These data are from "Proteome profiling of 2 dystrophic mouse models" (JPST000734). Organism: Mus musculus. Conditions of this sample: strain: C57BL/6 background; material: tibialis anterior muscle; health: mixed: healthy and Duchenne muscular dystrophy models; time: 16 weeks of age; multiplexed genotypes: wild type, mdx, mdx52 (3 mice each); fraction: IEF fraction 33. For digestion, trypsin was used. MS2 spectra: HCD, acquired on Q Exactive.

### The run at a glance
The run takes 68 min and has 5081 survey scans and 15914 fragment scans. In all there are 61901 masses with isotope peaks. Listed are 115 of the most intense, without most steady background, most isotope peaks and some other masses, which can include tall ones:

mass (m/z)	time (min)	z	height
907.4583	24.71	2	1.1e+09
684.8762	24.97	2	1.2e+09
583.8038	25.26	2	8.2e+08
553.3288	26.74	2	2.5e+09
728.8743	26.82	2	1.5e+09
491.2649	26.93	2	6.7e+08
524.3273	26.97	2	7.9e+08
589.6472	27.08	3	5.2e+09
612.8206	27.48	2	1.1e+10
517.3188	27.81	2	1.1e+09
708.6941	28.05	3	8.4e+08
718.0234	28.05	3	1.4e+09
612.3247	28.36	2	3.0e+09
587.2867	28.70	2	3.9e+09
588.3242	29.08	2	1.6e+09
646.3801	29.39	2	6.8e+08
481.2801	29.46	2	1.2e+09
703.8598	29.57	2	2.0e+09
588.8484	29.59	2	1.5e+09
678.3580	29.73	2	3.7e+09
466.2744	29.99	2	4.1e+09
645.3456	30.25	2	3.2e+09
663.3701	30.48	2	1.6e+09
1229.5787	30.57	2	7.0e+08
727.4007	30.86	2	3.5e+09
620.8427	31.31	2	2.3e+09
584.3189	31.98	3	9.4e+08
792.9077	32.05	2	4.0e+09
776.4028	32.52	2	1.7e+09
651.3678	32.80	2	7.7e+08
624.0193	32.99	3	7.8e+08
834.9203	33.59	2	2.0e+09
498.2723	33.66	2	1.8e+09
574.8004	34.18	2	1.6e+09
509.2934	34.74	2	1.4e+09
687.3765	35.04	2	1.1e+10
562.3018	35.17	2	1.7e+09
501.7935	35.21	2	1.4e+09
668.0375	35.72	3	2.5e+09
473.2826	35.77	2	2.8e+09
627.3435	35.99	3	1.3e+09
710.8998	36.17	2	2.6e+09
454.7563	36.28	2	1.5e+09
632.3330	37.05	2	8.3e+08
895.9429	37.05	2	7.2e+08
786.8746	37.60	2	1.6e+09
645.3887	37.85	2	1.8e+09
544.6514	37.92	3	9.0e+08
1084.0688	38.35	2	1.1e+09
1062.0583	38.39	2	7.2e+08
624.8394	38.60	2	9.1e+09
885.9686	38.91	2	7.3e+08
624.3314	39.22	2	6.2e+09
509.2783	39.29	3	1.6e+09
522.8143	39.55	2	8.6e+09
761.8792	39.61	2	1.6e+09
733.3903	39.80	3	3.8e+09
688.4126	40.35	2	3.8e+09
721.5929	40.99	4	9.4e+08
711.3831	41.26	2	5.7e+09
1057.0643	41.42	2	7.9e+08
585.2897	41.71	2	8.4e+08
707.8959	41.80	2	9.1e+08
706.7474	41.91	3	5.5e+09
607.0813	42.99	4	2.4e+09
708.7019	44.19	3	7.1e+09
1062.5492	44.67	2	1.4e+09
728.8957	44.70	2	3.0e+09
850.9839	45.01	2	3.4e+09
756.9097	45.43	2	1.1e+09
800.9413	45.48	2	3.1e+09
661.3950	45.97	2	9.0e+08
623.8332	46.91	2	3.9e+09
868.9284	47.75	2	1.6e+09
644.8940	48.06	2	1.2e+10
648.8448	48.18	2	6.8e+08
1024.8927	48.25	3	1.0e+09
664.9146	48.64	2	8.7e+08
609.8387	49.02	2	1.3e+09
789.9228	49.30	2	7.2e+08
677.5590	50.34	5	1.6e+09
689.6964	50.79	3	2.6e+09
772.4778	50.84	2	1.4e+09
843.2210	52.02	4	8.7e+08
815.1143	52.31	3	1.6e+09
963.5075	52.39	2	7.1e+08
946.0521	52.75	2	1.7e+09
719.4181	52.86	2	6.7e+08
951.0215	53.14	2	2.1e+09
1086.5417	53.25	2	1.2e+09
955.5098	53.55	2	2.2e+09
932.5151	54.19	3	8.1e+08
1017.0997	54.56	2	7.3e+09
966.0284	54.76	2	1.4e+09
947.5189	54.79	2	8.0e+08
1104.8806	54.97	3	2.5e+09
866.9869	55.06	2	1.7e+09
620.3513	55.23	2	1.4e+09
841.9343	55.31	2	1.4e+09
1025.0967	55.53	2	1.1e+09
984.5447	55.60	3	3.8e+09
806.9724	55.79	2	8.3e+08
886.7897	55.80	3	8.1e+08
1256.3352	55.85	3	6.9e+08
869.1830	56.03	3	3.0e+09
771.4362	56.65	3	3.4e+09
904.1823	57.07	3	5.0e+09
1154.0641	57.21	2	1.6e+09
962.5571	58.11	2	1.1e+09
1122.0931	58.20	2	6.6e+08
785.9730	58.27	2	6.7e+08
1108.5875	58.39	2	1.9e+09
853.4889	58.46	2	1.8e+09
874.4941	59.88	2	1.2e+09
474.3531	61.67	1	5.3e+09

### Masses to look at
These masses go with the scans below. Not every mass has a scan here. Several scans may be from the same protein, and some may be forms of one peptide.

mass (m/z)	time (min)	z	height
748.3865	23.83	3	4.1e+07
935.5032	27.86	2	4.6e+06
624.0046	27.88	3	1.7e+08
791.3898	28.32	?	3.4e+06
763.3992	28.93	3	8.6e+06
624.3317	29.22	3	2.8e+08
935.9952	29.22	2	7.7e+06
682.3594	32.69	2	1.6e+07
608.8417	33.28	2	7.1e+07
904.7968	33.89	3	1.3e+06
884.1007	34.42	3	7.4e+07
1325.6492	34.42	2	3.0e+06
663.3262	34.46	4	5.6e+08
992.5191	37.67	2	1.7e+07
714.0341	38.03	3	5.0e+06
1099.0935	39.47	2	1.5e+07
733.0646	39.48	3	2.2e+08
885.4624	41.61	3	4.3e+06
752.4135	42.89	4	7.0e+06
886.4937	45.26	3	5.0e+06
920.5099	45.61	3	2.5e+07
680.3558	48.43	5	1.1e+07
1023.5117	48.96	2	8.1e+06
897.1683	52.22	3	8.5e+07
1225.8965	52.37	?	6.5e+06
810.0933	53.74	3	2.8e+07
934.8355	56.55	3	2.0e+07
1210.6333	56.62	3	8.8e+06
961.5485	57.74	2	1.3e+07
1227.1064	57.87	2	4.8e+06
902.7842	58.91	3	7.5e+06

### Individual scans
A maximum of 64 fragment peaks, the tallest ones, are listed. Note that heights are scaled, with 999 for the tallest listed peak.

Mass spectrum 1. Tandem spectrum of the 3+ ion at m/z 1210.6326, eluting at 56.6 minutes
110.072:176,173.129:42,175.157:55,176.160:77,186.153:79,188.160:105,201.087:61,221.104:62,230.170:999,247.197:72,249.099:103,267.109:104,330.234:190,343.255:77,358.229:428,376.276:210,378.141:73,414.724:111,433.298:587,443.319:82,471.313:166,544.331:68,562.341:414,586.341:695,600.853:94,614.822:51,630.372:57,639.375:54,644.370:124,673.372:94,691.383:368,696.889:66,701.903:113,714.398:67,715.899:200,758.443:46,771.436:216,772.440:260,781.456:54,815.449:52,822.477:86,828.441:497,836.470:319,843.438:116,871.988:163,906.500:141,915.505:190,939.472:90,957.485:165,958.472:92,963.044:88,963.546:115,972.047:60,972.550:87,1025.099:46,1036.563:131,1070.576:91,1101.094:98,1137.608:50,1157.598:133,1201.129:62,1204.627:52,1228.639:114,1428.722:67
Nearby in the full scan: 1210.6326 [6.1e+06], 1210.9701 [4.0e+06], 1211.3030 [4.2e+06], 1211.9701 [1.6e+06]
Call: [+229.1629]-QVEQEK[+229.1629]SDLQAALEEVEGSLEHEESK[+229.1629] isolated at M+1 [75%]; other [25%]
Protein: a variant or close relative of Myosin-4 (Myh4, Q5SX39), if the peptide is right
Peak identities: 376.276 = y1, 358.229 = b1, 586.341 = b3, 714.398 = b4, 843.438 = b5, 600.853 = b6++, 644.370 = b7++, 330.234 = a1, 815.449 = a5, 1204.627 = parent-NH3+++, 110.072 = H immonium, 230.170 = intact tag

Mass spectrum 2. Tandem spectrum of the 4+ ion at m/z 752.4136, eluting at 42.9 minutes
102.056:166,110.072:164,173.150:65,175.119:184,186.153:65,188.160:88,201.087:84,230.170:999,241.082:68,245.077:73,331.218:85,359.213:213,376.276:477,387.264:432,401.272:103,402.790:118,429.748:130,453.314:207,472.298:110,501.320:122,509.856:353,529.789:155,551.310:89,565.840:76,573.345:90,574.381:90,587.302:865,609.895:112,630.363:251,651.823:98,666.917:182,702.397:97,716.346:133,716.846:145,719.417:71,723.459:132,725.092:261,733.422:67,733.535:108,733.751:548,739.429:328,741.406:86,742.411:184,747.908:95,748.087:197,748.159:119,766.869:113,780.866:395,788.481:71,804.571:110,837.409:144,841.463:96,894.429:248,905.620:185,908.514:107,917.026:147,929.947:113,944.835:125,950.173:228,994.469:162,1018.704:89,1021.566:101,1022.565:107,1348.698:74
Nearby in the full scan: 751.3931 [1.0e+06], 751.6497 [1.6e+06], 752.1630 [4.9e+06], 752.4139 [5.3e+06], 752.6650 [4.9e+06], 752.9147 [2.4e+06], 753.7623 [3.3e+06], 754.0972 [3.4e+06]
Call: [+229.1629]-ELTERAEDEEEINAELTAK[+229.1629]K[+229.1629] isolated at M+1 [99%]
Protein: Myosin-4 (Myh4, Q5SX39)
Peak identities: 376.276 = y1, 733.535 = y2, 804.571 = y3, 402.790 = y3++, 905.620 = y4, 453.314 = y4++, 1018.704 = y5, 509.856 = y5++, 574.381 = y6++, 609.895 = y7++, 666.917 = y8++, 723.459 = y9++, 917.026 = y12++, 359.213 = b1, 472.298 = b2, 573.345 = b3, 429.748 = b5++, 529.789 = b7++, 587.302 = b8++, 651.823 = b9++, 716.346 = b10++, 780.866 = b11++, 837.409 = b12++, 894.429 = b13++, 929.947 = b14++, 994.469 = b15++, 908.514 = y12-NH3++, 841.463 = b5-NH3, 331.218 = a1, 747.908 = parent-NH3++++, 201.087 = int(AE), 245.077 = int(ED), 102.056 = E immonium, 230.170 = intact tag, 716.846 = b10++ iso1, 748.159 = parent-NH3++++ iso1

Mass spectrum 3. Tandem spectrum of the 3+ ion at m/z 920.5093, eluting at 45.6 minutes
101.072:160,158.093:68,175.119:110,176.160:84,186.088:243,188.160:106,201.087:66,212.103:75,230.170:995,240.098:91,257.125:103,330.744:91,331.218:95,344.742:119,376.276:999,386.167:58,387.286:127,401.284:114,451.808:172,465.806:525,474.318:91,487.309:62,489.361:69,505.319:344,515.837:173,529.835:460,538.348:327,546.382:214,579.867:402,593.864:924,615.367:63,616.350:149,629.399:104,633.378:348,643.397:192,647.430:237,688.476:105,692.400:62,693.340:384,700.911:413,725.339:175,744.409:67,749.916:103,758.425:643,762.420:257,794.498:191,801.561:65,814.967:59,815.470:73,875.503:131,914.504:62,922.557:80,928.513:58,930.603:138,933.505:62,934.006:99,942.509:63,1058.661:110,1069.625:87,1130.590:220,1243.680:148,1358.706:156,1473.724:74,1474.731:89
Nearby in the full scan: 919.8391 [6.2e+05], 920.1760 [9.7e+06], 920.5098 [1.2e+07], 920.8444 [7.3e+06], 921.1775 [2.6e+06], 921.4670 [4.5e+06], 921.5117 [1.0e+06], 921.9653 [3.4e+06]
Call: not identified

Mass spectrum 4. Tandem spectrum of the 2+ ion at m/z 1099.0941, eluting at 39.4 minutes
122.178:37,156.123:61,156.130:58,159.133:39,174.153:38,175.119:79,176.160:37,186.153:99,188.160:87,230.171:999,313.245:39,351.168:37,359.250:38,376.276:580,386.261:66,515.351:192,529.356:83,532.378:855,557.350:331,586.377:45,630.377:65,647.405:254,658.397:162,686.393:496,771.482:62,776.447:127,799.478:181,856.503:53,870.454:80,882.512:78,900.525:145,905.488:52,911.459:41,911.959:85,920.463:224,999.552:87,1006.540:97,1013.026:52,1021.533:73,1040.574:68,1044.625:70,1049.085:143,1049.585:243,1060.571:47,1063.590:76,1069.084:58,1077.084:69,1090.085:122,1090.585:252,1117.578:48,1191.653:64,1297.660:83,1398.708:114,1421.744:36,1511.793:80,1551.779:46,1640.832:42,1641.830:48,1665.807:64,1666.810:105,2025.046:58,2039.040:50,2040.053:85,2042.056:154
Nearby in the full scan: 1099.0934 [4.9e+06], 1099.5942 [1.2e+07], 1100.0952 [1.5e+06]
Call: [+229.1629]-VK[+100.0160]ELTYQTEEDRK[+229.1629] [90%]
Protein: Myosin-4 (Myh4, Q5SX39) (or a close relative)
Peak identities: 376.276 = y1, 532.378 = y2, 647.405 = y3, 776.447 = y4, 905.488 = y5, 1006.540 = y6, 1297.660 = y8, 1398.708 = y9, 1511.793 = y10, 1640.832 = y11, 557.350 = b2, 686.393 = b3, 799.478 = b4, 900.525 = b5, 1063.590 = b6, 1191.653 = b7, 1421.744 = b9, 1665.807 = b11, 911.459 = b12++, 359.250 = y1-NH3, 515.351 = y2-NH3, 630.377 = y3-NH3, 1117.578 = y7-NH3, 882.512 = b5-H2O, 529.356 = a2, 658.397 = a3, 771.482 = a4, 1090.085 = parent-H2O++, 1090.585 = parent-NH3++, 230.171 = intact tag, 911.959 = b12++ iso1, 1641.830 = y11 iso1, 1666.810 = b11 iso1

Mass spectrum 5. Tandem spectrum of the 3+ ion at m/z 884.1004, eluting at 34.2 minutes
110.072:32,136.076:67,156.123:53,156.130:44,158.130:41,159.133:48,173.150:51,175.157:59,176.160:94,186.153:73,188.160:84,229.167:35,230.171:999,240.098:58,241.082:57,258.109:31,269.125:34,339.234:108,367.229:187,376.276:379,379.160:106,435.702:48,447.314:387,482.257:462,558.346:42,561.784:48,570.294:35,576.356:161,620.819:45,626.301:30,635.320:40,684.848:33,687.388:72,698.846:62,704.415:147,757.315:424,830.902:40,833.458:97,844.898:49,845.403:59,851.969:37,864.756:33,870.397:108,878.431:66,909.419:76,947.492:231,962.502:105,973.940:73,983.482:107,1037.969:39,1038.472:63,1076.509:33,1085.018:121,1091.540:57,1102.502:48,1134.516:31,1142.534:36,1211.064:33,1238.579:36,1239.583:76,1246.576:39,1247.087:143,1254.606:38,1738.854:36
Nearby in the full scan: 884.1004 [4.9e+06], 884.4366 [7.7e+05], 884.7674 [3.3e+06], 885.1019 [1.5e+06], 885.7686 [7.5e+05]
Call: [+229.1629]-HDC[+57.0215]DLLREQYEEEQEAK[+229.1629] [99%]
Protein: Myosin-4 (Myh4, Q5SX39) (or a close relative)
Peak identities: 376.276 = y1, 447.314 = y2, 576.356 = y3, 704.415 = y4, 833.458 = y5, 962.502 = y6, 1091.540 = y7, 1254.606 = y8, 947.492 = y13++, 1085.018 = y15++, 1142.534 = y16++, 367.229 = b1, 482.257 = b2, 757.315 = b4, 379.160 = b4++, 870.397 = b5, 435.702 = b5++, 983.482 = b6, 570.294 = b7++, 698.846 = b9++, 844.898 = b11++, 909.419 = b12++, 973.940 = b13++, 1037.969 = b14++, 1102.502 = b15++, 558.346 = y3-H2O, 687.388 = y4-NH3, 1076.509 = y15-NH3++, 561.784 = b7-NH3++, 626.301 = b8-NH3++, 339.234 = a1, 878.431 = parent-NH3+++, 240.098 = int(EQ-H2O), 258.109 = int(EQ), 110.072 = H immonium, 136.076 = Y immonium, 230.171 = intact tag, 845.403 = b11++ iso1, 1038.472 = b14++ iso1

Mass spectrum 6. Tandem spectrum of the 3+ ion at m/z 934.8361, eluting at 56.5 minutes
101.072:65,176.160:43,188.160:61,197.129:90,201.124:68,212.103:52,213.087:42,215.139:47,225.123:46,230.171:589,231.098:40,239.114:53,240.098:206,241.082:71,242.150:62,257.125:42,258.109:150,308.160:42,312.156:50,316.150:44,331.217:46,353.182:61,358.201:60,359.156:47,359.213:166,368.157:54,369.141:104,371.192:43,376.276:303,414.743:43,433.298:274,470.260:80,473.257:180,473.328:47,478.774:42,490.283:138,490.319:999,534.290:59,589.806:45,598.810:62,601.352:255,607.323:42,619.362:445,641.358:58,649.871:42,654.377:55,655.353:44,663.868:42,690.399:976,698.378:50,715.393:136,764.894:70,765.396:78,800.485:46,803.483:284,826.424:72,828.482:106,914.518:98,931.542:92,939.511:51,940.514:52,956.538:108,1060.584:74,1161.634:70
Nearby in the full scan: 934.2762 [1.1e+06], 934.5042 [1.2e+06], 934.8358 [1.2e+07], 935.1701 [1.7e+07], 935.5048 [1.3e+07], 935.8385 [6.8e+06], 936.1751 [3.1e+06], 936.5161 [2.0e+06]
Call: ENK[+229.1629]NLQQEISDLTEQIAEGGK[+229.1629] [99%]
Protein: Myosin-4 (Myh4, Q5SX39) (or a close relative)
Peak identities: 376.276 = y1, 433.298 = y2, 490.319 = y3, 619.362 = y4, 690.399 = y5, 803.483 = y6, 931.542 = y7, 1060.584 = y8, 1161.634 = y9, 601.352 = b3, 715.393 = b4, 358.201 = b4++, 828.482 = b5, 414.743 = b5++, 956.538 = b6, 478.774 = b6++, 607.323 = b8++, 663.868 = b9++, 764.894 = b11++, 914.518 = y7-NH3, 939.511 = b6-NH3, 470.260 = b6-NH3++, 534.290 = b7-NH3++, 598.810 = b8-NH3++, 655.353 = b9-NH3++, 800.485 = a5, 197.129 = int(LT-H2O), 201.124 = int(IS), 213.087 = int(TE-H2O), 215.139 = int(LT), 231.098 = int(TE), 240.098 = int(QE-H2O), 242.150 = int(LQ), 257.125 = int(QQ), 258.109 = int(QE), 316.150 = int(ISD), 353.182 = int(QEI-H2O), 359.156 = int(TEQ), 371.192 = int(QEI), 101.072 = Q immonium, 230.171 = intact tag, 765.396 = b11++ iso1, 940.514 = b6-NH3 iso1

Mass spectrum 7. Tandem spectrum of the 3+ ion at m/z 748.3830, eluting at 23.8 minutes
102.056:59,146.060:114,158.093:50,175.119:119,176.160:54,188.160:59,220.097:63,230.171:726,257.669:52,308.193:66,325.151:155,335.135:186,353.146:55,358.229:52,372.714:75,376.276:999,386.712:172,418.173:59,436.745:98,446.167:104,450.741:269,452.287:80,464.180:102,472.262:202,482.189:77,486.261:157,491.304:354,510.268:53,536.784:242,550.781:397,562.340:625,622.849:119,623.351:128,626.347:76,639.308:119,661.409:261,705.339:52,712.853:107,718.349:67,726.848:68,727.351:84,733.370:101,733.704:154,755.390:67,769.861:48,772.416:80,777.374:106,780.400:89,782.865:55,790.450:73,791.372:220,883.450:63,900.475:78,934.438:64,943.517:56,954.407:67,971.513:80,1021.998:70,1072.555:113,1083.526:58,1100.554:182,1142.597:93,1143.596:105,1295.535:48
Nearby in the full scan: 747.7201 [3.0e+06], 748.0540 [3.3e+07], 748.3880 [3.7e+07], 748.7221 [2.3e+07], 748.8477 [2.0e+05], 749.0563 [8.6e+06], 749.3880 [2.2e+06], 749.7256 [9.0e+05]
Call: no peptide assigned

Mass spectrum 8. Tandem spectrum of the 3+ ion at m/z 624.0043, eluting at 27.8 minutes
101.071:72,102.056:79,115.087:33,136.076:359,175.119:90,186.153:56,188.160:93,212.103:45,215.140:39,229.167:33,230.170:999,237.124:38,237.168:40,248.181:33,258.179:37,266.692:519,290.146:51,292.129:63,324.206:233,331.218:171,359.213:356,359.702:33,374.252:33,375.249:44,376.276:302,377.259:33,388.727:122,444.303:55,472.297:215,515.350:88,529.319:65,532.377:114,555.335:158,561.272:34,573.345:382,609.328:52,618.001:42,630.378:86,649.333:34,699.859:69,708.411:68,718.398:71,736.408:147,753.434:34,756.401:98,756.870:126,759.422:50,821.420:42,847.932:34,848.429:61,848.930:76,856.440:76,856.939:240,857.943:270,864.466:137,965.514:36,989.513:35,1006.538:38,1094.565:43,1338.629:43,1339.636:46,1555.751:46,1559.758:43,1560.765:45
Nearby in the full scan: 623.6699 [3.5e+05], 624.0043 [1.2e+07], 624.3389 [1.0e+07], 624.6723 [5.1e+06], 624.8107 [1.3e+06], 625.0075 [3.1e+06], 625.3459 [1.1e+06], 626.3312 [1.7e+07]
Compared with scan 4, this peptide measures about 327.18 Da lighter. The peaks in common include scan 4's y1, y2 and y6. Moved by the same mass: that scan's b3 to 359.213 (b1 here), b4 to 472.297 (b2 here), b5 to 573.345 (b3 here), b6 to 736.408 (b4 here), b7 to 864.466 (b5 here).
Call: [+229.1629]-ELTYQTEEDRK[+229.1629] [99%]
Protein: Myosin-4 (Myh4, Q5SX39) (or a close relative)
Peak identities: 376.276 = y1, 532.377 = y2, 266.692 = y2++, 324.206 = y3++, 388.727 = y4++, 1006.538 = y6, 649.333 = y8++, 699.859 = y9++, 756.401 = y10++, 359.213 = b1, 472.297 = b2, 573.345 = b3, 736.408 = b4, 864.466 = b5, 965.514 = b6, 1094.565 = b7, 1338.629 = b9, 515.350 = y2-NH3, 258.179 = y2-NH3++, 630.378 = y3-NH3, 759.422 = y4-NH3, 989.513 = y6-NH3, 555.335 = b3-H2O, 718.398 = b4-H2O, 331.218 = a1, 444.303 = a2, 708.411 = a4, 618.001 = parent-H2O+++, 215.140 = int(LT), 292.129 = int(YQ), 101.071 = Q immonium, 102.056 = E immonium, 136.076 = Y immonium, 230.170 = intact tag, 1339.636 = b9 iso1

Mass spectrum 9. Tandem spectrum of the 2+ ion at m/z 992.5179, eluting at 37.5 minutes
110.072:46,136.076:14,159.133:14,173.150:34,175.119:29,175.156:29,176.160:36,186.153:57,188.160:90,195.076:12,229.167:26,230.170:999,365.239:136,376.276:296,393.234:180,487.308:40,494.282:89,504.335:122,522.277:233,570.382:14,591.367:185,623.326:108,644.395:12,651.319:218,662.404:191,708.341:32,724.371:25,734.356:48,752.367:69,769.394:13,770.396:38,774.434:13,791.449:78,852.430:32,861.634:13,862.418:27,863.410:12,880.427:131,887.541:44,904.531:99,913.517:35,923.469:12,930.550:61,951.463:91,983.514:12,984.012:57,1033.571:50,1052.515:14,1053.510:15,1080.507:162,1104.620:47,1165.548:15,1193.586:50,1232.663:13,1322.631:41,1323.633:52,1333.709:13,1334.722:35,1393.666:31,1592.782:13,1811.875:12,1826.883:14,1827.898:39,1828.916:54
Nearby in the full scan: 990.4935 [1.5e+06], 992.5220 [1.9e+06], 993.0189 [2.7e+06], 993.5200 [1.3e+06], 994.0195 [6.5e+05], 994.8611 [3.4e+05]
Call: [+229.1629]-YEETQAELEASQK[+229.1629] [99%]
Protein: Myosin-4 (Myh4, Q5SX39)
Peak identities: 376.276 = y1, 504.335 = y2, 591.367 = y3, 662.404 = y4, 791.449 = y5, 904.531 = y6, 1033.571 = y7, 1104.620 = y8, 1232.663 = y9, 1333.709 = y10, 393.234 = b1, 522.277 = b2, 651.319 = b3, 752.367 = b4, 880.427 = b5, 951.463 = b6, 1080.507 = b7, 1193.586 = b8, 1322.631 = b9, 1393.666 = b10, 487.308 = y2-NH3, 644.395 = y4-H2O, 734.356 = b4-H2O, 862.418 = b5-H2O, 365.239 = a1, 494.282 = a2, 623.326 = a3, 724.371 = a4, 852.430 = a5, 923.469 = a6, 1052.515 = a7, 983.514 = parent-H2O++, 984.012 = parent-NH3++, 136.076 = Y immonium, 230.170 = intact tag, 1053.510 = a7 iso1, 1323.633 = b9 iso1

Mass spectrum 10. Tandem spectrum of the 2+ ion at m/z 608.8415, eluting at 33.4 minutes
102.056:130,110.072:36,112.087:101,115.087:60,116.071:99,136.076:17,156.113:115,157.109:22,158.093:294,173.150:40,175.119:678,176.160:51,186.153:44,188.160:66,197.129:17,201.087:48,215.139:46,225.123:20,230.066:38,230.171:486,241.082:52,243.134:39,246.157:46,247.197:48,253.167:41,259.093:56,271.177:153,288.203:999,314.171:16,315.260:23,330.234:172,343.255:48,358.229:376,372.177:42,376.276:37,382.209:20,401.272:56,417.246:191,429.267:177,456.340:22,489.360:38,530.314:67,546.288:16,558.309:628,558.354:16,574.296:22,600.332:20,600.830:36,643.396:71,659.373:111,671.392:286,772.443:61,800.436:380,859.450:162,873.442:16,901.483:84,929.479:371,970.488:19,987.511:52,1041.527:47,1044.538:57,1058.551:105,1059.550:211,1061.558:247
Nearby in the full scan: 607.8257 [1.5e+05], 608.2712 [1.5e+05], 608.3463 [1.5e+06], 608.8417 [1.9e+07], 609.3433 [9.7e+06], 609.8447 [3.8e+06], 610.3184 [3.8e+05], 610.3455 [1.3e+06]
Call: [+229.1629]-QAEIEELR [50%]; [+229.1629]-QAELEELR [50%]
I/L variants: identical fragment masses.
Protein: Myosin-4 (Myh4, Q5SX39) (or a close relative)
Peak identities (top candidate): 175.119 = y1, 288.203 = y2, 417.246 = y3, 546.288 = y4, 659.373 = y5, 859.450 = y7, 358.229 = b1, 429.267 = b2, 558.309 = b3, 671.392 = b4, 800.436 = b5, 929.479 = b6, 157.109 = y1-H2O, 158.093 = y1-NH3, 271.177 = y2-NH3, 330.234 = a1, 401.272 = a2, 530.314 = a3, 643.396 = a4, 772.443 = a5, 901.483 = a6, 600.332 = parent-NH3++, 201.087 = int(AE), 215.139 = int(EI-CO), 225.123 = int(EI-H2O), 241.082 = int(EE-H2O), 243.134 = int(EI), 259.093 = int(EE), 314.171 = int(AEI), 372.177 = int(EIE), 102.056 = E immonium, 112.087 = R-NH3 immonium, 230.171 = intact tag

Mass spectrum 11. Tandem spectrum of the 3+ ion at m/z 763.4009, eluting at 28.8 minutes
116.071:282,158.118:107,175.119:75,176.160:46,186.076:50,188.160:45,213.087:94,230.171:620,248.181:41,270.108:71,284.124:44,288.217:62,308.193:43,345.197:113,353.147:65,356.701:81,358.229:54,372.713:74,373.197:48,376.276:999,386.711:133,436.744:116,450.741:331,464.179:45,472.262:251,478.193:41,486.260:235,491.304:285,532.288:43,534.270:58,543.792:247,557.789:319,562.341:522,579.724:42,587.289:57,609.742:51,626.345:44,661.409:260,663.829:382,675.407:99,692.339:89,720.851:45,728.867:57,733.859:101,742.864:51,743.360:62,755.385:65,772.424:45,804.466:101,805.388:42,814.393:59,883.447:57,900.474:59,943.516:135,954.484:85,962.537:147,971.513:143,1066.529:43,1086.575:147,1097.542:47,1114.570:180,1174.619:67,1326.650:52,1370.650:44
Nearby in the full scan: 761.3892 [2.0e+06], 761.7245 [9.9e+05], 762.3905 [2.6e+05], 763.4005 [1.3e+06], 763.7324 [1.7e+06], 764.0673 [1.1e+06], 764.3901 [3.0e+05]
Call: [+229.1629]-QREEQAE[+14.0157]PDGTE[+14.0157]VADK[+229.1629] [90%]
Protein: Myosin-4 (Myh4, Q5SX39) (or a close relative)
Peak identities: 376.276 = y1, 491.304 = y2, 562.341 = y3, 661.409 = y4, 804.466 = y5, 962.537 = y7, 1174.619 = y9, 358.229 = b1, 386.711 = b4++, 900.474 = b5, 450.741 = b5++, 971.513 = b6, 486.260 = b6++, 1114.570 = b7, 557.789 = b7++, 1326.650 = b9, 663.829 = b9++, 692.339 = b10++, 742.864 = b11++, 814.393 = b12++, 626.345 = b3-NH3, 755.385 = b4-NH3, 883.447 = b5-NH3, 954.484 = b6-NH3, 1097.542 = b7-NH3, 733.859 = b11-H2O++, 805.388 = b12-H2O++, 943.516 = a6, 1086.575 = a7, 213.087 = int(PD), 270.108 = int(PDG), 230.171 = intact tag, 743.360 = b11++ iso1

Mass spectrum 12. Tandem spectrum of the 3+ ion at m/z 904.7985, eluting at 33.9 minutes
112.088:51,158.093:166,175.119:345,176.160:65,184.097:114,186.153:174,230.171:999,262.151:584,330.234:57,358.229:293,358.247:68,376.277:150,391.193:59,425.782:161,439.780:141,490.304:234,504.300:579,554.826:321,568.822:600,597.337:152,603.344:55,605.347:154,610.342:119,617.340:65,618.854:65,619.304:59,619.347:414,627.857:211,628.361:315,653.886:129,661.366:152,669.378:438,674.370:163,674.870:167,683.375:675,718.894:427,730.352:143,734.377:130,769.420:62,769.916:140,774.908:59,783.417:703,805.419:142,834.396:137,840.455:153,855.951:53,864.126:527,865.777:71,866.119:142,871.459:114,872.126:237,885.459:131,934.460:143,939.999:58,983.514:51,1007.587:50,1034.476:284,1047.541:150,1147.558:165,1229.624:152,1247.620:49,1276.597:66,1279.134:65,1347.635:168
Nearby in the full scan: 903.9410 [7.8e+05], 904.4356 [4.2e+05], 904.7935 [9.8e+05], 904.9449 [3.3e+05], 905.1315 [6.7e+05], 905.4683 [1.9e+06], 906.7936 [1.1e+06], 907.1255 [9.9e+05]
Call: [+229.1629]-QK[+229.1629]YEETQAELEASQK[+100.0160]ESR [90%]
Protein: Myosin-4 (Myh4, Q5SX39)
Peak identities: 175.119 = y1, 262.151 = y2, 391.193 = y3, 619.304 = y4, 834.396 = y6, 1034.476 = y8, 1147.558 = y9, 1276.597 = y10, 1347.635 = y11, 358.229 = b1, 358.247 = b2++, 439.780 = b3++, 1007.587 = b4, 504.300 = b4++, 568.822 = b5++, 619.347 = b6++, 683.375 = b7++, 718.894 = b8++, 783.417 = b9++, 939.999 = b12++, 983.514 = b13++, 1047.541 = b14++, 158.093 = y1-NH3, 610.342 = b6-H2O++, 674.370 = b7-H2O++, 774.908 = b9-NH3++, 330.234 = a1, 112.088 = R-NH3 immonium, 230.171 = intact tag, 674.870 = b7-H2O++ iso1

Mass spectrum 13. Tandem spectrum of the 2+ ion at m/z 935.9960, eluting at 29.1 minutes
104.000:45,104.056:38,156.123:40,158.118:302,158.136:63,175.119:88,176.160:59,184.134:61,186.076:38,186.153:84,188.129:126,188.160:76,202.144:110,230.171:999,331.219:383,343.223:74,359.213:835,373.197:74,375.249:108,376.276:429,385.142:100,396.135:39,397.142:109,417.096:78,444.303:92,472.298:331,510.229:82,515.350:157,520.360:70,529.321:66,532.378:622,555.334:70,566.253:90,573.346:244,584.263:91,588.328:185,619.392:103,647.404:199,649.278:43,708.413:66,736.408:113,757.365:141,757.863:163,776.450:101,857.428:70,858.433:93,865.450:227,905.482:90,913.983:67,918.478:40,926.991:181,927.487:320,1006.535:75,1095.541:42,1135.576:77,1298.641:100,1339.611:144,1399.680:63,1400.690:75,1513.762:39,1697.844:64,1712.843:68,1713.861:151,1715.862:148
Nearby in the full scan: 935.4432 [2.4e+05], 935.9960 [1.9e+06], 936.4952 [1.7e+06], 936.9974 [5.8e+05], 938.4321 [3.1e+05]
Against scan 8, the neutral mass is about 0.99 Da heavier. Recurring here: that scan's b1, b2, b3, b4, y1, y2 and y6. Moved by the same mass: scan 8's b5 to 865.450, b7 to 1095.541, b9 to 1339.611.
Call: [+229.1629]-ELTYQ[+0.9840]TEEDRK[+229.1629] [99%]
Protein: Myosin-4 (Myh4, Q5SX39) (or a close relative)
Peak identities: 376.276 = y1, 532.378 = y2, 647.404 = y3, 776.450 = y4, 905.482 = y5, 1006.535 = y6, 1135.576 = y7, 1298.641 = y8, 1399.680 = y9, 359.213 = b1, 472.298 = b2, 573.346 = b3, 736.408 = b4, 865.450 = b5, 1095.541 = b7, 1339.611 = b9, 515.350 = y2-NH3, 555.334 = b3-H2O, 331.219 = a1, 444.303 = a2, 708.413 = a4, 926.991 = parent-H2O++, 927.487 = parent-NH3++, 230.171 = intact tag, 1400.690 = y9 iso1

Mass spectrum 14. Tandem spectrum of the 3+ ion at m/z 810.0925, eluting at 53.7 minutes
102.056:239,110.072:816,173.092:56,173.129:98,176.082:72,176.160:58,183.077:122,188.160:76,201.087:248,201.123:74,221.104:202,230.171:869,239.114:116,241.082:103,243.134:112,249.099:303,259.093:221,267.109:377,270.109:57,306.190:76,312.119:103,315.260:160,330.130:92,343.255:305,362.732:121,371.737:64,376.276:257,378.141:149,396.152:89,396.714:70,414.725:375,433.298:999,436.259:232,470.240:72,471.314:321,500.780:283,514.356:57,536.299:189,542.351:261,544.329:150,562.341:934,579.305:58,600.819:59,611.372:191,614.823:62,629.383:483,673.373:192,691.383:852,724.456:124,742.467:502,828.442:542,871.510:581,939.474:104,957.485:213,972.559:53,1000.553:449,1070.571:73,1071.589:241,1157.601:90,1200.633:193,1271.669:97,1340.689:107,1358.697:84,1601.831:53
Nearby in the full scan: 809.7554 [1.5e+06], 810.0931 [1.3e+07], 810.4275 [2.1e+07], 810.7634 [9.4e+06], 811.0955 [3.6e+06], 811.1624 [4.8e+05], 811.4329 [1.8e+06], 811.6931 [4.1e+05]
Call: [+229.1629]-LQASLEEAEASLEHEEGK[+229.1629] [99%]
Protein: Myosin-4 (Myh4, Q5SX39)
Peak identities: 376.276 = y1, 433.298 = y2, 562.341 = y3, 691.383 = y4, 828.442 = y5, 414.725 = y5++, 957.485 = y6, 1070.571 = y7, 1157.601 = y8, 579.305 = y8++, 614.823 = y9++, 343.255 = b1, 471.314 = b2, 542.351 = b3, 629.383 = b4, 742.467 = b5, 871.510 = b6, 1000.553 = b7, 1071.589 = b8, 1200.633 = b9, 1271.669 = b10, 1358.697 = b11, 544.329 = y3-H2O, 673.373 = y4-H2O, 939.474 = y6-H2O, 470.240 = y6-H2O++, 611.372 = b4-H2O, 724.456 = b5-H2O, 1340.689 = b11-H2O, 315.260 = a1, 514.356 = a3, 972.559 = a7, 173.092 = int(EA-CO), 173.129 = int(SL-CO), 183.077 = int(EA-H2O), 201.087 = int(EA), 201.123 = int(SL), 239.114 = int(EH-CO), 241.082 = int(EE-H2O), 243.134 = int(LE), 249.099 = int(EH-H2O), 259.093 = int(EE), 267.109 = int(EH), 312.119 = int(EEA-H2O), 330.130 = int(EEA), 378.141 = int(EHE-H2O), 396.152 = int(EHE), 102.056 = E immonium, 110.072 = H immonium, 230.171 = intact tag

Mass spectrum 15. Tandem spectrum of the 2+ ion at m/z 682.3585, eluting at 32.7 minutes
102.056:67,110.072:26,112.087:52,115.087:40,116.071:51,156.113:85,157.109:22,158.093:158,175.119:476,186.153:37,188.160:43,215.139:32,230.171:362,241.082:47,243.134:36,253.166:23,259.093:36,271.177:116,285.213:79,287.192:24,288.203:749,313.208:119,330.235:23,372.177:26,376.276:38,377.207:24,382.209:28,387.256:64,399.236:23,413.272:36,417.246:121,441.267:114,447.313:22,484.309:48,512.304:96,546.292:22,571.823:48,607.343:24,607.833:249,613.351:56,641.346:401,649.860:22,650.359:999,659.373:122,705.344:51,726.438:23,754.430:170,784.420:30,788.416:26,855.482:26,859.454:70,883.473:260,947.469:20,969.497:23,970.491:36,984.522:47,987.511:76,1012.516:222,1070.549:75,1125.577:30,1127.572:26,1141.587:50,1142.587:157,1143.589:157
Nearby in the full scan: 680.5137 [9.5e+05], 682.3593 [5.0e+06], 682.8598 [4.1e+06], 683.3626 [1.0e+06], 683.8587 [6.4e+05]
Call: [+229.1629]-M[+15.9949]QAEIEELR [99%]
Protein: Myosin-4 (Myh4, Q5SX39)
Peak identities: 175.119 = y1, 288.203 = y2, 417.246 = y3, 546.292 = y4, 659.373 = y5, 788.416 = y6, 859.454 = y7, 987.511 = y8, 377.207 = b1, 705.344 = b4, 947.469 = b6, 157.109 = y1-H2O, 158.093 = y1-NH3, 271.177 = y2-NH3, 399.236 = y3-H2O, 969.497 = y8-H2O, 970.491 = y8-NH3, 441.267 = b2-CH4SO, 512.304 = b3-CH4SO, 641.346 = b4-CH4SO, 754.430 = b5-CH4SO, 883.473 = b6-CH4SO, 1012.516 = b7-CH4SO, 650.359 = parent-CH4SO++, 372.177 = int(EIE), 102.056 = E immonium, 112.087 = R-NH3 immonium, 230.171 = intact tag

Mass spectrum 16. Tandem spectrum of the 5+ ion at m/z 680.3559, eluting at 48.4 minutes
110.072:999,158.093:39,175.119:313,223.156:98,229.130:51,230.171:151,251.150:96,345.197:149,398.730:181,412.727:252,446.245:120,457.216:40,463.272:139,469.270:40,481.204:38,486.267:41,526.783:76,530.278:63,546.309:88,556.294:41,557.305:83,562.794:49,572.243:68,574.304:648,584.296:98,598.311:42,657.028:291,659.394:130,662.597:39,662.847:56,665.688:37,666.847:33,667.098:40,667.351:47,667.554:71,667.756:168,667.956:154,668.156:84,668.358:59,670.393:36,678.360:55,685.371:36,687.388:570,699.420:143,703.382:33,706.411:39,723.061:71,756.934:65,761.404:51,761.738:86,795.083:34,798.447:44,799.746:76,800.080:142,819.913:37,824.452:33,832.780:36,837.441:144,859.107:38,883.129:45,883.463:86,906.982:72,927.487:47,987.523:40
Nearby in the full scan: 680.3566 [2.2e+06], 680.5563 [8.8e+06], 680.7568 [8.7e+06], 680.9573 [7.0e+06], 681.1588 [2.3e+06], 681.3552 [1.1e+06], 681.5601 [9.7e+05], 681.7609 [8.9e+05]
Call: [+229.1629]-DTQLHLDDALRGQDDLK[+229.1629]E[+14.0157]QLAM[+15.9949]VER [15%]; [+229.1629]-DTQLHLDDALRGQDDLK[+229.1629]EQLAM[+15.9949]VE[+14.0157]R [15%]; [+229.1629]-DTQLHLDDALR[+14.0157]GQDDLK[+229.1629]EQLAM[+15.9949]VER [5%]; other [65%]
Localization is not certain.
Protein: Myosin-4 (Myh4, Q5SX39), if the peptide is right
Peak identities (top candidate): 175.119 = y1, 345.197 = b1, 446.245 = b2, 574.304 = b3, 687.388 = b4, 824.452 = b5, 412.727 = b5++, 469.270 = b6++, 526.783 = b7++, 584.296 = b8++, 158.093 = y1-NH3, 486.267 = y4-CH4SO, 557.305 = y5-CH4SO, 670.393 = y6-CH4SO, 798.447 = y7-CH4SO, 556.294 = b3-H2O, 667.351 = b10-H2O++, 546.309 = a3, 659.394 = a4, 223.156 = int(LH-CO), 251.150 = int(LH), 457.216 = int(RGQD), 481.204 = int(HLDD), 110.072 = H immonium, 230.171 = intact tag

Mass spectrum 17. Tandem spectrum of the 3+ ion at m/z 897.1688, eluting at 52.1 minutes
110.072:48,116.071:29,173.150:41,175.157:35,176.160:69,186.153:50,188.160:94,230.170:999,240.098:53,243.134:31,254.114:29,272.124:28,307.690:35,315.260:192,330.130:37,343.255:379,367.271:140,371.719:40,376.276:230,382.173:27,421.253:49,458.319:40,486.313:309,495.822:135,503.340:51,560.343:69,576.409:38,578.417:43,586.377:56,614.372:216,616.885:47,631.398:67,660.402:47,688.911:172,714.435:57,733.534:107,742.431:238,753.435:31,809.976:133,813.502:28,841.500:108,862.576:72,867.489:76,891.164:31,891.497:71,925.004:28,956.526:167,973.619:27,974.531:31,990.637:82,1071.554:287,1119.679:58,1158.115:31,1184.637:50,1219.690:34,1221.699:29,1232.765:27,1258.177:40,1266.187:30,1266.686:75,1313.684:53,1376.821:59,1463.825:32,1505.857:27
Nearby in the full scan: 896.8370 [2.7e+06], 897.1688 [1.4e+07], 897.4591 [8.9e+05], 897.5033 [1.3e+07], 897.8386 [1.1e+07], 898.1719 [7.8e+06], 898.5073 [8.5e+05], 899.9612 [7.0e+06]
Call: [+229.1629]-LE[+14.0157]QQVDDLEGSLEQEK[+229.1629]K[+229.1629] [90%]
Protein: Myosin-4 (Myh4, Q5SX39) (or a close relative)
Peak identities: 376.276 = y1, 733.534 = y2, 367.271 = y2++, 862.576 = y3, 990.637 = y4, 495.822 = y4++, 1119.679 = y5, 560.343 = y5++, 1232.765 = y6, 616.885 = y6++, 660.402 = y7++, 1376.821 = y8, 688.911 = y8++, 1505.857 = y9, 753.435 = y9++, 809.976 = y10++, 867.489 = y11++, 925.004 = y12++, 974.531 = y13++, 343.255 = b1, 486.313 = b2, 614.372 = b3, 742.431 = b4, 841.500 = b5, 956.526 = b6, 1071.554 = b7, 1184.637 = b8, 1313.684 = b9, 315.260 = a1, 458.319 = a2, 586.377 = a3, 714.435 = a4, 813.502 = a5, 891.164 = parent-H2O+++, 891.497 = parent-NH3+++, 243.134 = int(LE), 254.114 = int(E[+14.0157]Q-H2O), 272.124 = int(E[+14.0157]Q), 330.130 = int(VDD), 230.170 = intact tag

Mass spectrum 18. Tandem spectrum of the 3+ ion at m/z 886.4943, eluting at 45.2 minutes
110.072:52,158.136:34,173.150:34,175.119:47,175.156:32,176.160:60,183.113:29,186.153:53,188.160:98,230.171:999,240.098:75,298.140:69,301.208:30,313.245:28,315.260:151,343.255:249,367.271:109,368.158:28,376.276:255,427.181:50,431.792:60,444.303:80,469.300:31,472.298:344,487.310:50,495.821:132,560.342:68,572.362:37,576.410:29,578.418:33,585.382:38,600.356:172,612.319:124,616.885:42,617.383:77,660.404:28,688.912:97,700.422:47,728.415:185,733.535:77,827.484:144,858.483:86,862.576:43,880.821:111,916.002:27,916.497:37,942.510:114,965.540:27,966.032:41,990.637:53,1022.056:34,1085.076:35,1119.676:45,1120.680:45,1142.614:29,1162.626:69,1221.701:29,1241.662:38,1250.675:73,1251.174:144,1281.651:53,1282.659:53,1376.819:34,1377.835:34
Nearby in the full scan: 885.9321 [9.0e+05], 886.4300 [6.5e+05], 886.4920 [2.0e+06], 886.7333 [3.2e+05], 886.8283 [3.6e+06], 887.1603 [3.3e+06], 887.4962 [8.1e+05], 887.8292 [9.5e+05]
Against scan 17, this peptide measures about 32.02 Da lighter. The peaks in common include scan 17's y4, y4++, y5, y5++, y6++, y7++, y8 and y8++. Moved by the same mass: that scan's b9 to 1281.651.
Call: [+229.1629]-LEQQVDD[-18.0106]LEGSLEQEK[+229.1629]K[+229.1629] [75%]; [+229.1629]-LEQQVDDLE[-18.0106]GSLEQEK[+229.1629]K[+229.1629] [15%]; other [10%]
Localization is not certain.
Protein: Myosin-4 (Myh4, Q5SX39) (or a close relative)
Peak identities (top candidate): 376.276 = y1, 733.535 = y2, 367.271 = y2++, 862.576 = y3, 431.792 = y3++, 990.637 = y4, 495.821 = y4++, 1119.676 = y5, 560.342 = y5++, 616.885 = y6++, 660.404 = y7++, 1376.819 = y8, 688.912 = y8++, 858.483 = y11++, 916.002 = y12++, 965.540 = y13++, 343.255 = b1, 472.298 = b2, 600.356 = b3, 728.415 = b4, 827.484 = b5, 942.510 = b6, 1281.651 = b9, 487.310 = y4-NH3++, 1085.076 = y15-NH3++, 315.260 = a1, 444.303 = a2, 572.362 = a3, 700.422 = a4, 880.821 = parent-NH3+++, 230.171 = intact tag, 916.497 = y12++ iso1, 1120.680 = y5 iso1, 1282.659 = b9 iso1

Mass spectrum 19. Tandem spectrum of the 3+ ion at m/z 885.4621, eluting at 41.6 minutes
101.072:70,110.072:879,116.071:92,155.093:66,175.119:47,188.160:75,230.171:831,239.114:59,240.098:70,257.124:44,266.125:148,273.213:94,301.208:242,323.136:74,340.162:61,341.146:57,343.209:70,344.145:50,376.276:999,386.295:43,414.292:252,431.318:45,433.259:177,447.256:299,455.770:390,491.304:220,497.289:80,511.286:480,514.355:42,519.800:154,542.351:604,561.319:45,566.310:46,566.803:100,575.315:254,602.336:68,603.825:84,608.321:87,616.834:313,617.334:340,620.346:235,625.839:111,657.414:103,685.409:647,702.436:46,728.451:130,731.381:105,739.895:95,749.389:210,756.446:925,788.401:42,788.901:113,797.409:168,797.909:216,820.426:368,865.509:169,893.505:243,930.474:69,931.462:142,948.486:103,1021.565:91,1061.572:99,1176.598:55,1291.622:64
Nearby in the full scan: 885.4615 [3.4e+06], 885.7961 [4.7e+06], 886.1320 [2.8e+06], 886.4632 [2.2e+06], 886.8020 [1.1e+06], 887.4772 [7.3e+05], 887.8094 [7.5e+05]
Call: [+229.1629]-ALQE[+14.0157]AHQQTLDDLQAEEDK[+229.1629] [90%]
Protein: Myosin-4 (Myh4, Q5SX39) (or a close relative)
Peak identities: 376.276 = y1, 491.304 = y2, 620.346 = y3, 749.389 = y4, 820.426 = y5, 948.486 = y6, 1061.572 = y7, 1176.598 = y8, 1291.622 = y9, 301.208 = b1, 414.292 = b2, 542.351 = b3, 685.409 = b4, 756.446 = b5, 893.505 = b6, 447.256 = b6++, 1021.565 = b7, 511.286 = b7++, 575.315 = b8++, 625.839 = b9++, 739.895 = b11++, 797.409 = b12++, 602.336 = y3-H2O, 731.381 = y4-H2O, 930.474 = y6-H2O, 931.462 = y6-NH3, 566.310 = b8-H2O++, 566.803 = b8-NH3++, 616.834 = b9-H2O++, 788.401 = b12-H2O++, 788.901 = b12-NH3++, 273.213 = a1, 386.295 = a2, 514.355 = a3, 657.414 = a4, 728.451 = a5, 865.509 = a6, 257.124 = int(QQ), 266.125 = int(HQ), 344.145 = int(LDD), 101.072 = Q immonium, 110.072 = H immonium, 230.171 = intact tag, 617.334 = b9-H2O++ iso1, 797.909 = b12++ iso1

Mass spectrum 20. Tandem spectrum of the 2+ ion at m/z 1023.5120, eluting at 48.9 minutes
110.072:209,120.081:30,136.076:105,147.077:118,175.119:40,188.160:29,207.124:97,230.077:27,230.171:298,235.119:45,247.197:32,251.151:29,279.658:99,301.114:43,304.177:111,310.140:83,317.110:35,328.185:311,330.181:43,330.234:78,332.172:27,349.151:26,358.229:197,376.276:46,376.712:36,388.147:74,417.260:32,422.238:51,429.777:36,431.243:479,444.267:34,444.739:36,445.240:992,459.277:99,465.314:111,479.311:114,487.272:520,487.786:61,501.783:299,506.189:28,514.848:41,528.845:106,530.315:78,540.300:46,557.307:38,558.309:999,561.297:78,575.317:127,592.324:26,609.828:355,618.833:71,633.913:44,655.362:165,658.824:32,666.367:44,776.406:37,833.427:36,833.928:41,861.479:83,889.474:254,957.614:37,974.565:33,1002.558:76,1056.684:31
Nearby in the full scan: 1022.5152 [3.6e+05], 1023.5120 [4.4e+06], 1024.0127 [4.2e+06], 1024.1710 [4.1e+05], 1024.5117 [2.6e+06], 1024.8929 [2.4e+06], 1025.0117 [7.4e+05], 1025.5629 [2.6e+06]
Call: [+229.1629]-QEAPPHIFSISDNAYQ [99%]
Protein: Myosin-4 (Myh4, Q5SX39) (or a close relative)
Peak identities: 147.077 = y1, 310.140 = y2, 358.229 = b1, 487.272 = b2, 558.309 = b3, 655.362 = b4, 889.474 = b6, 1002.558 = b7, 575.317 = b8++, 618.833 = b9++, 776.406 = b12++, 833.427 = b13++, 540.300 = b3-H2O, 609.828 = b9-H2O++, 666.367 = b10-H2O++, 330.234 = a1, 459.277 = a2, 530.315 = a3, 861.479 = a6, 974.565 = a7, 207.124 = int(PH-CO), 230.077 = int(DN), 235.119 = int(PH), 251.151 = int(HI), 301.114 = int(DNA), 317.110 = int(SDN), 332.172 = int(PPH), 349.151 = int(NAY), 388.147 = int(SDNA), 592.324 = int(PPHIF), 110.072 = H immonium, 120.081 = F immonium, 136.076 = Y immonium, 230.171 = intact tag, 833.928 = b13++ iso1

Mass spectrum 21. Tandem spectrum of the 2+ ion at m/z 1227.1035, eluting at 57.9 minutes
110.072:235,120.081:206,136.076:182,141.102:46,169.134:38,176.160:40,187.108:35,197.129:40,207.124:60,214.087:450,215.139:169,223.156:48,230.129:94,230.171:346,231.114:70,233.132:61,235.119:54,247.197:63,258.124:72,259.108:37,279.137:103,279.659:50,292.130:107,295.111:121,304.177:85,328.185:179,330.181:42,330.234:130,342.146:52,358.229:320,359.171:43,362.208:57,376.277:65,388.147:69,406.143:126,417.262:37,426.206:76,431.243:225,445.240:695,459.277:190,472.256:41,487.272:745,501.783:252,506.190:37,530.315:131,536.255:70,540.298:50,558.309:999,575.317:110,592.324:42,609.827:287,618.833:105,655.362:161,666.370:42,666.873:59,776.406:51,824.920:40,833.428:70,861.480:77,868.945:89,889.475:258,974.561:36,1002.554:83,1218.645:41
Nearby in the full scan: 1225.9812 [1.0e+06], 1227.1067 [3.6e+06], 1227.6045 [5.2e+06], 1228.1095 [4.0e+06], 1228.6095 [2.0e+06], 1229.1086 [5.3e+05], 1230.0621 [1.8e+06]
Compared with scan 20, this peptide measures about 407.18 Da heavier. Recurring here: that scan's b2, b3, b4, b6, b7, b9++, b12++ and b13++.
Call: [+229.1629]-QEAPPHIFSISDNAYQFM[+15.9949]L [99%]
Protein: Myosin-4 (Myh4, Q5SX39) (or a close relative)
Peak identities: 279.137 = y2, 426.206 = y3, 358.229 = b1, 487.272 = b2, 558.309 = b3, 655.362 = b4, 889.475 = b6, 1002.554 = b7, 618.833 = b9++, 776.406 = b12++, 833.428 = b13++, 868.945 = b14++, 215.139 = y2-CH4SO, 362.208 = y3-CH4SO, 536.255 = y4-H2O, 540.298 = b3-H2O, 1218.645 = b9-H2O, 609.827 = b9-H2O++, 666.370 = b10-H2O++, 824.920 = b13-NH3++, 330.234 = a1, 459.277 = a2, 530.315 = a3, 861.480 = a6, 974.561 = a7, 207.124 = int(PH-CO), 235.119 = int(PH), 292.130 = int(YQ), 295.111 = int(FM[+15.9949]), 388.147 = int(SDNA), 592.324 = int(PPHIF), 110.072 = H immonium, 120.081 = F immonium, 136.076 = Y immonium, 230.171 = intact tag, 666.873 = b10-H2O++ iso1

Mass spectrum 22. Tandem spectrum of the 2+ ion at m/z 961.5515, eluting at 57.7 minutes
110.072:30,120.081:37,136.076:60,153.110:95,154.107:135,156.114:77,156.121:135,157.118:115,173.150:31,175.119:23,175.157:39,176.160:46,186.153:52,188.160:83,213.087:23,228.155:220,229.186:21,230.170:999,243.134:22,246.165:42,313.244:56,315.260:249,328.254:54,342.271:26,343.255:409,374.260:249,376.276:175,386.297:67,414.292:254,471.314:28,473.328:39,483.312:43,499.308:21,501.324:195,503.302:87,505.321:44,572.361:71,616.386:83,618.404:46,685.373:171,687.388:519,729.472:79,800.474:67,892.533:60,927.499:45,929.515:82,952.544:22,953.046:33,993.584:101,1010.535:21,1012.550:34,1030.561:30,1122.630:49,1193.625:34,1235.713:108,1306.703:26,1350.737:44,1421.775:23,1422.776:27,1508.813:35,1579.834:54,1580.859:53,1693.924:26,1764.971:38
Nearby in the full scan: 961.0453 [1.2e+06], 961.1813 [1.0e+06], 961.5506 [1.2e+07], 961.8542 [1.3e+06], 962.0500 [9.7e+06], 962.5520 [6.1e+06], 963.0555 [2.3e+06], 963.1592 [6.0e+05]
Call: [+229.1629]-LASADIETYLPE[+14.0157]K[+229.1629] [60%]; other [40%]
Protein: a variant or close relative of Myosin-4 (Myh4, Q5SX39), if the peptide is right
Peak identities: 376.276 = y1, 616.386 = y3, 729.472 = y4, 892.533 = y5, 993.584 = y6, 1122.630 = y7, 1235.713 = y8, 1350.737 = y9, 1421.775 = y10, 1508.813 = y11, 1579.834 = y12, 343.255 = b1, 414.292 = b2, 501.324 = b3, 572.361 = b4, 687.388 = b5, 800.474 = b6, 929.515 = b7, 1030.561 = b8, 1193.625 = b9, 1306.703 = b10, 483.312 = b3-H2O, 1012.550 = b8-H2O, 315.260 = a1, 386.297 = a2, 473.328 = a3, 952.544 = parent-H2O++, 243.134 = int(IE), 136.076 = Y immonium, 230.170 = intact tag, 953.046 = parent-H2O++ iso1, 1422.776 = y10 iso1

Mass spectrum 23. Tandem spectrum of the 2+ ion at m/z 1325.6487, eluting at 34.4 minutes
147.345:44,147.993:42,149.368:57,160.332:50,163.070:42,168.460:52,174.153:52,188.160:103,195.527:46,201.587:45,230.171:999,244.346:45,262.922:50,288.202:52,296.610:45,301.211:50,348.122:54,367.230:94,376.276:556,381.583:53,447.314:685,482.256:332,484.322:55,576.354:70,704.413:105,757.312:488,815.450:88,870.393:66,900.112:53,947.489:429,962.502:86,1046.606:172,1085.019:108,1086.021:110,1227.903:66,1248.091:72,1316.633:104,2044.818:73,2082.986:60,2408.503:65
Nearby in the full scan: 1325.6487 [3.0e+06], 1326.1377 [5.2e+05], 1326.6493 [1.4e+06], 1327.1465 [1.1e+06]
Same neutral mass as scan 5, in a different charge state and at about the same time. The peaks in common include scan 5's b5, y1, y2, y3, y4, y6, y13++ and y15++.
Call: [+229.1629]-HDC[+57.0215]DLLREQYEEEQEAK[+229.1629] [99%]
Protein: Myosin-4 (Myh4, Q5SX39) (or a close relative)
Peak identities: 376.276 = y1, 447.314 = y2, 576.354 = y3, 704.413 = y4, 962.502 = y6, 947.489 = y13++, 1085.019 = y15++, 367.230 = b1, 482.256 = b2, 757.312 = b4, 870.393 = b5, 815.450 = y5-H2O, 1316.633 = parent-H2O++, 230.171 = intact tag

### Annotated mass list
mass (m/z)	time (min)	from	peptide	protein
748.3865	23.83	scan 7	not assigned	-
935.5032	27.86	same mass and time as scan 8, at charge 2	[+229.1629]-ELTYQTEEDRK[+229.1629]	Myh4 (or a close relative)
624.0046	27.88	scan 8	[+229.1629]-ELTYQTEEDRK[+229.1629]	Myh4 (or a close relative)
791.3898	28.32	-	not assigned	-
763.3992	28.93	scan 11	[+229.1629]-QREEQAE[+14.0157]PDGTE[+14.0157]VADK[+229.1629]	Myh4 (or a close relative)
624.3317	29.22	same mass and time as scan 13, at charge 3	[+229.1629]-ELTYQ[+0.9840]TEEDRK[+229.1629]	Myh4 (or a close relative)
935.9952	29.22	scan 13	[+229.1629]-ELTYQ[+0.9840]TEEDRK[+229.1629]	Myh4 (or a close relative)
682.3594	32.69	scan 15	[+229.1629]-M[+15.9949]QAEIEELR	Myh4
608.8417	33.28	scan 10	[+229.1629]-QAEIEELR (I or L uncertain)	Myh4 (or a close relative)
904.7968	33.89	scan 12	[+229.1629]-QK[+229.1629]YEETQAELEASQK[+100.0160]ESR	Myh4
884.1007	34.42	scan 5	[+229.1629]-HDC[+57.0215]DLLREQYEEEQEAK[+229.1629]	Myh4 (or a close relative)
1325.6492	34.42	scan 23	[+229.1629]-HDC[+57.0215]DLLREQYEEEQEAK[+229.1629]	Myh4 (or a close relative)
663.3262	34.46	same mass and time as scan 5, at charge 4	[+229.1629]-HDC[+57.0215]DLLREQYEEEQEAK[+229.1629]	Myh4 (or a close relative)
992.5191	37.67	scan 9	[+229.1629]-YEETQAELEASQK[+229.1629]	Myh4
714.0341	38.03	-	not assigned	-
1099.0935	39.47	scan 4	[+229.1629]-VK[+100.0160]ELTYQTEEDRK[+229.1629]	Myh4 (or a close relative)
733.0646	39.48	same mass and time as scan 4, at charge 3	[+229.1629]-VK[+100.0160]ELTYQTEEDRK[+229.1629]	Myh4 (or a close relative)
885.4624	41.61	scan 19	[+229.1629]-ALQE[+14.0157]AHQQTLDDLQAEEDK[+229.1629]	Myh4 (or a close relative)
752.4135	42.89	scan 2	[+229.1629]-ELTERAEDEEEINAELTAK[+229.1629]K[+229.1629] isolated at M+1	Myh4
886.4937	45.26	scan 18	[+229.1629]-LEQQVDD[-18.0106]LEGSLEQEK[+229.1629]K[+229.1629] (site uncertain)	Myh4 (or a close relative)
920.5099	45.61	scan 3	not assigned	-
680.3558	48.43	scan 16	[+229.1629]-DTQLHLDDALRGQDDLK[+229.1629]E[+14.0157]QLAM[+15.9949]VER (only a guess)	Myh4, if the peptide is right
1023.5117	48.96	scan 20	[+229.1629]-QEAPPHIFSISDNAYQ	Myh4 (or a close relative)
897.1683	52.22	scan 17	[+229.1629]-LE[+14.0157]QQVDDLEGSLEQEK[+229.1629]K[+229.1629]	Myh4 (or a close relative)
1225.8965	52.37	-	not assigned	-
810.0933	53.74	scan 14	[+229.1629]-LQASLEEAEASLEHEEGK[+229.1629]	Myh4
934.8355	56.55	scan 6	ENK[+229.1629]NLQQEISDLTEQIAEGGK[+229.1629]	Myh4 (or a close relative)
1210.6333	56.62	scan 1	[+229.1629]-QVEQEK[+229.1629]SDLQAALEEVEGSLEHEESK[+229.1629] isolated at M+1 (uncertain)	a variant or close relative of Myh4, if the peptide is right
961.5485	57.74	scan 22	[+229.1629]-LASADIETYLPE[+14.0157]K[+229.1629] (uncertain)	a variant or close relative of Myh4, if the peptide is right
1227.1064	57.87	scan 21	[+229.1629]-QEAPPHIFSISDNAYQFM[+15.9949]L	Myh4 (or a close relative)
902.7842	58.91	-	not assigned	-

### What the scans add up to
- Scans 2, 4, 5, 6, 8, 9, 10, 11, 12, 13, 14, 15, 17, 18, 19, 20, 21 and 23: 15 peptides of Myosin-4 (Myh4, Q5SX39). These scans cover residues 149-167, 371-386, 925-944, 1002-1020, 1031-1047, 1342-1358, 1462-1479, 1505-1525, 1544-1561, 1685-1693 and 1851-1863 of its 1939 residues. 10 of the peptides could also come from a close relative. Scans 1, 16 and 22 may belong here too.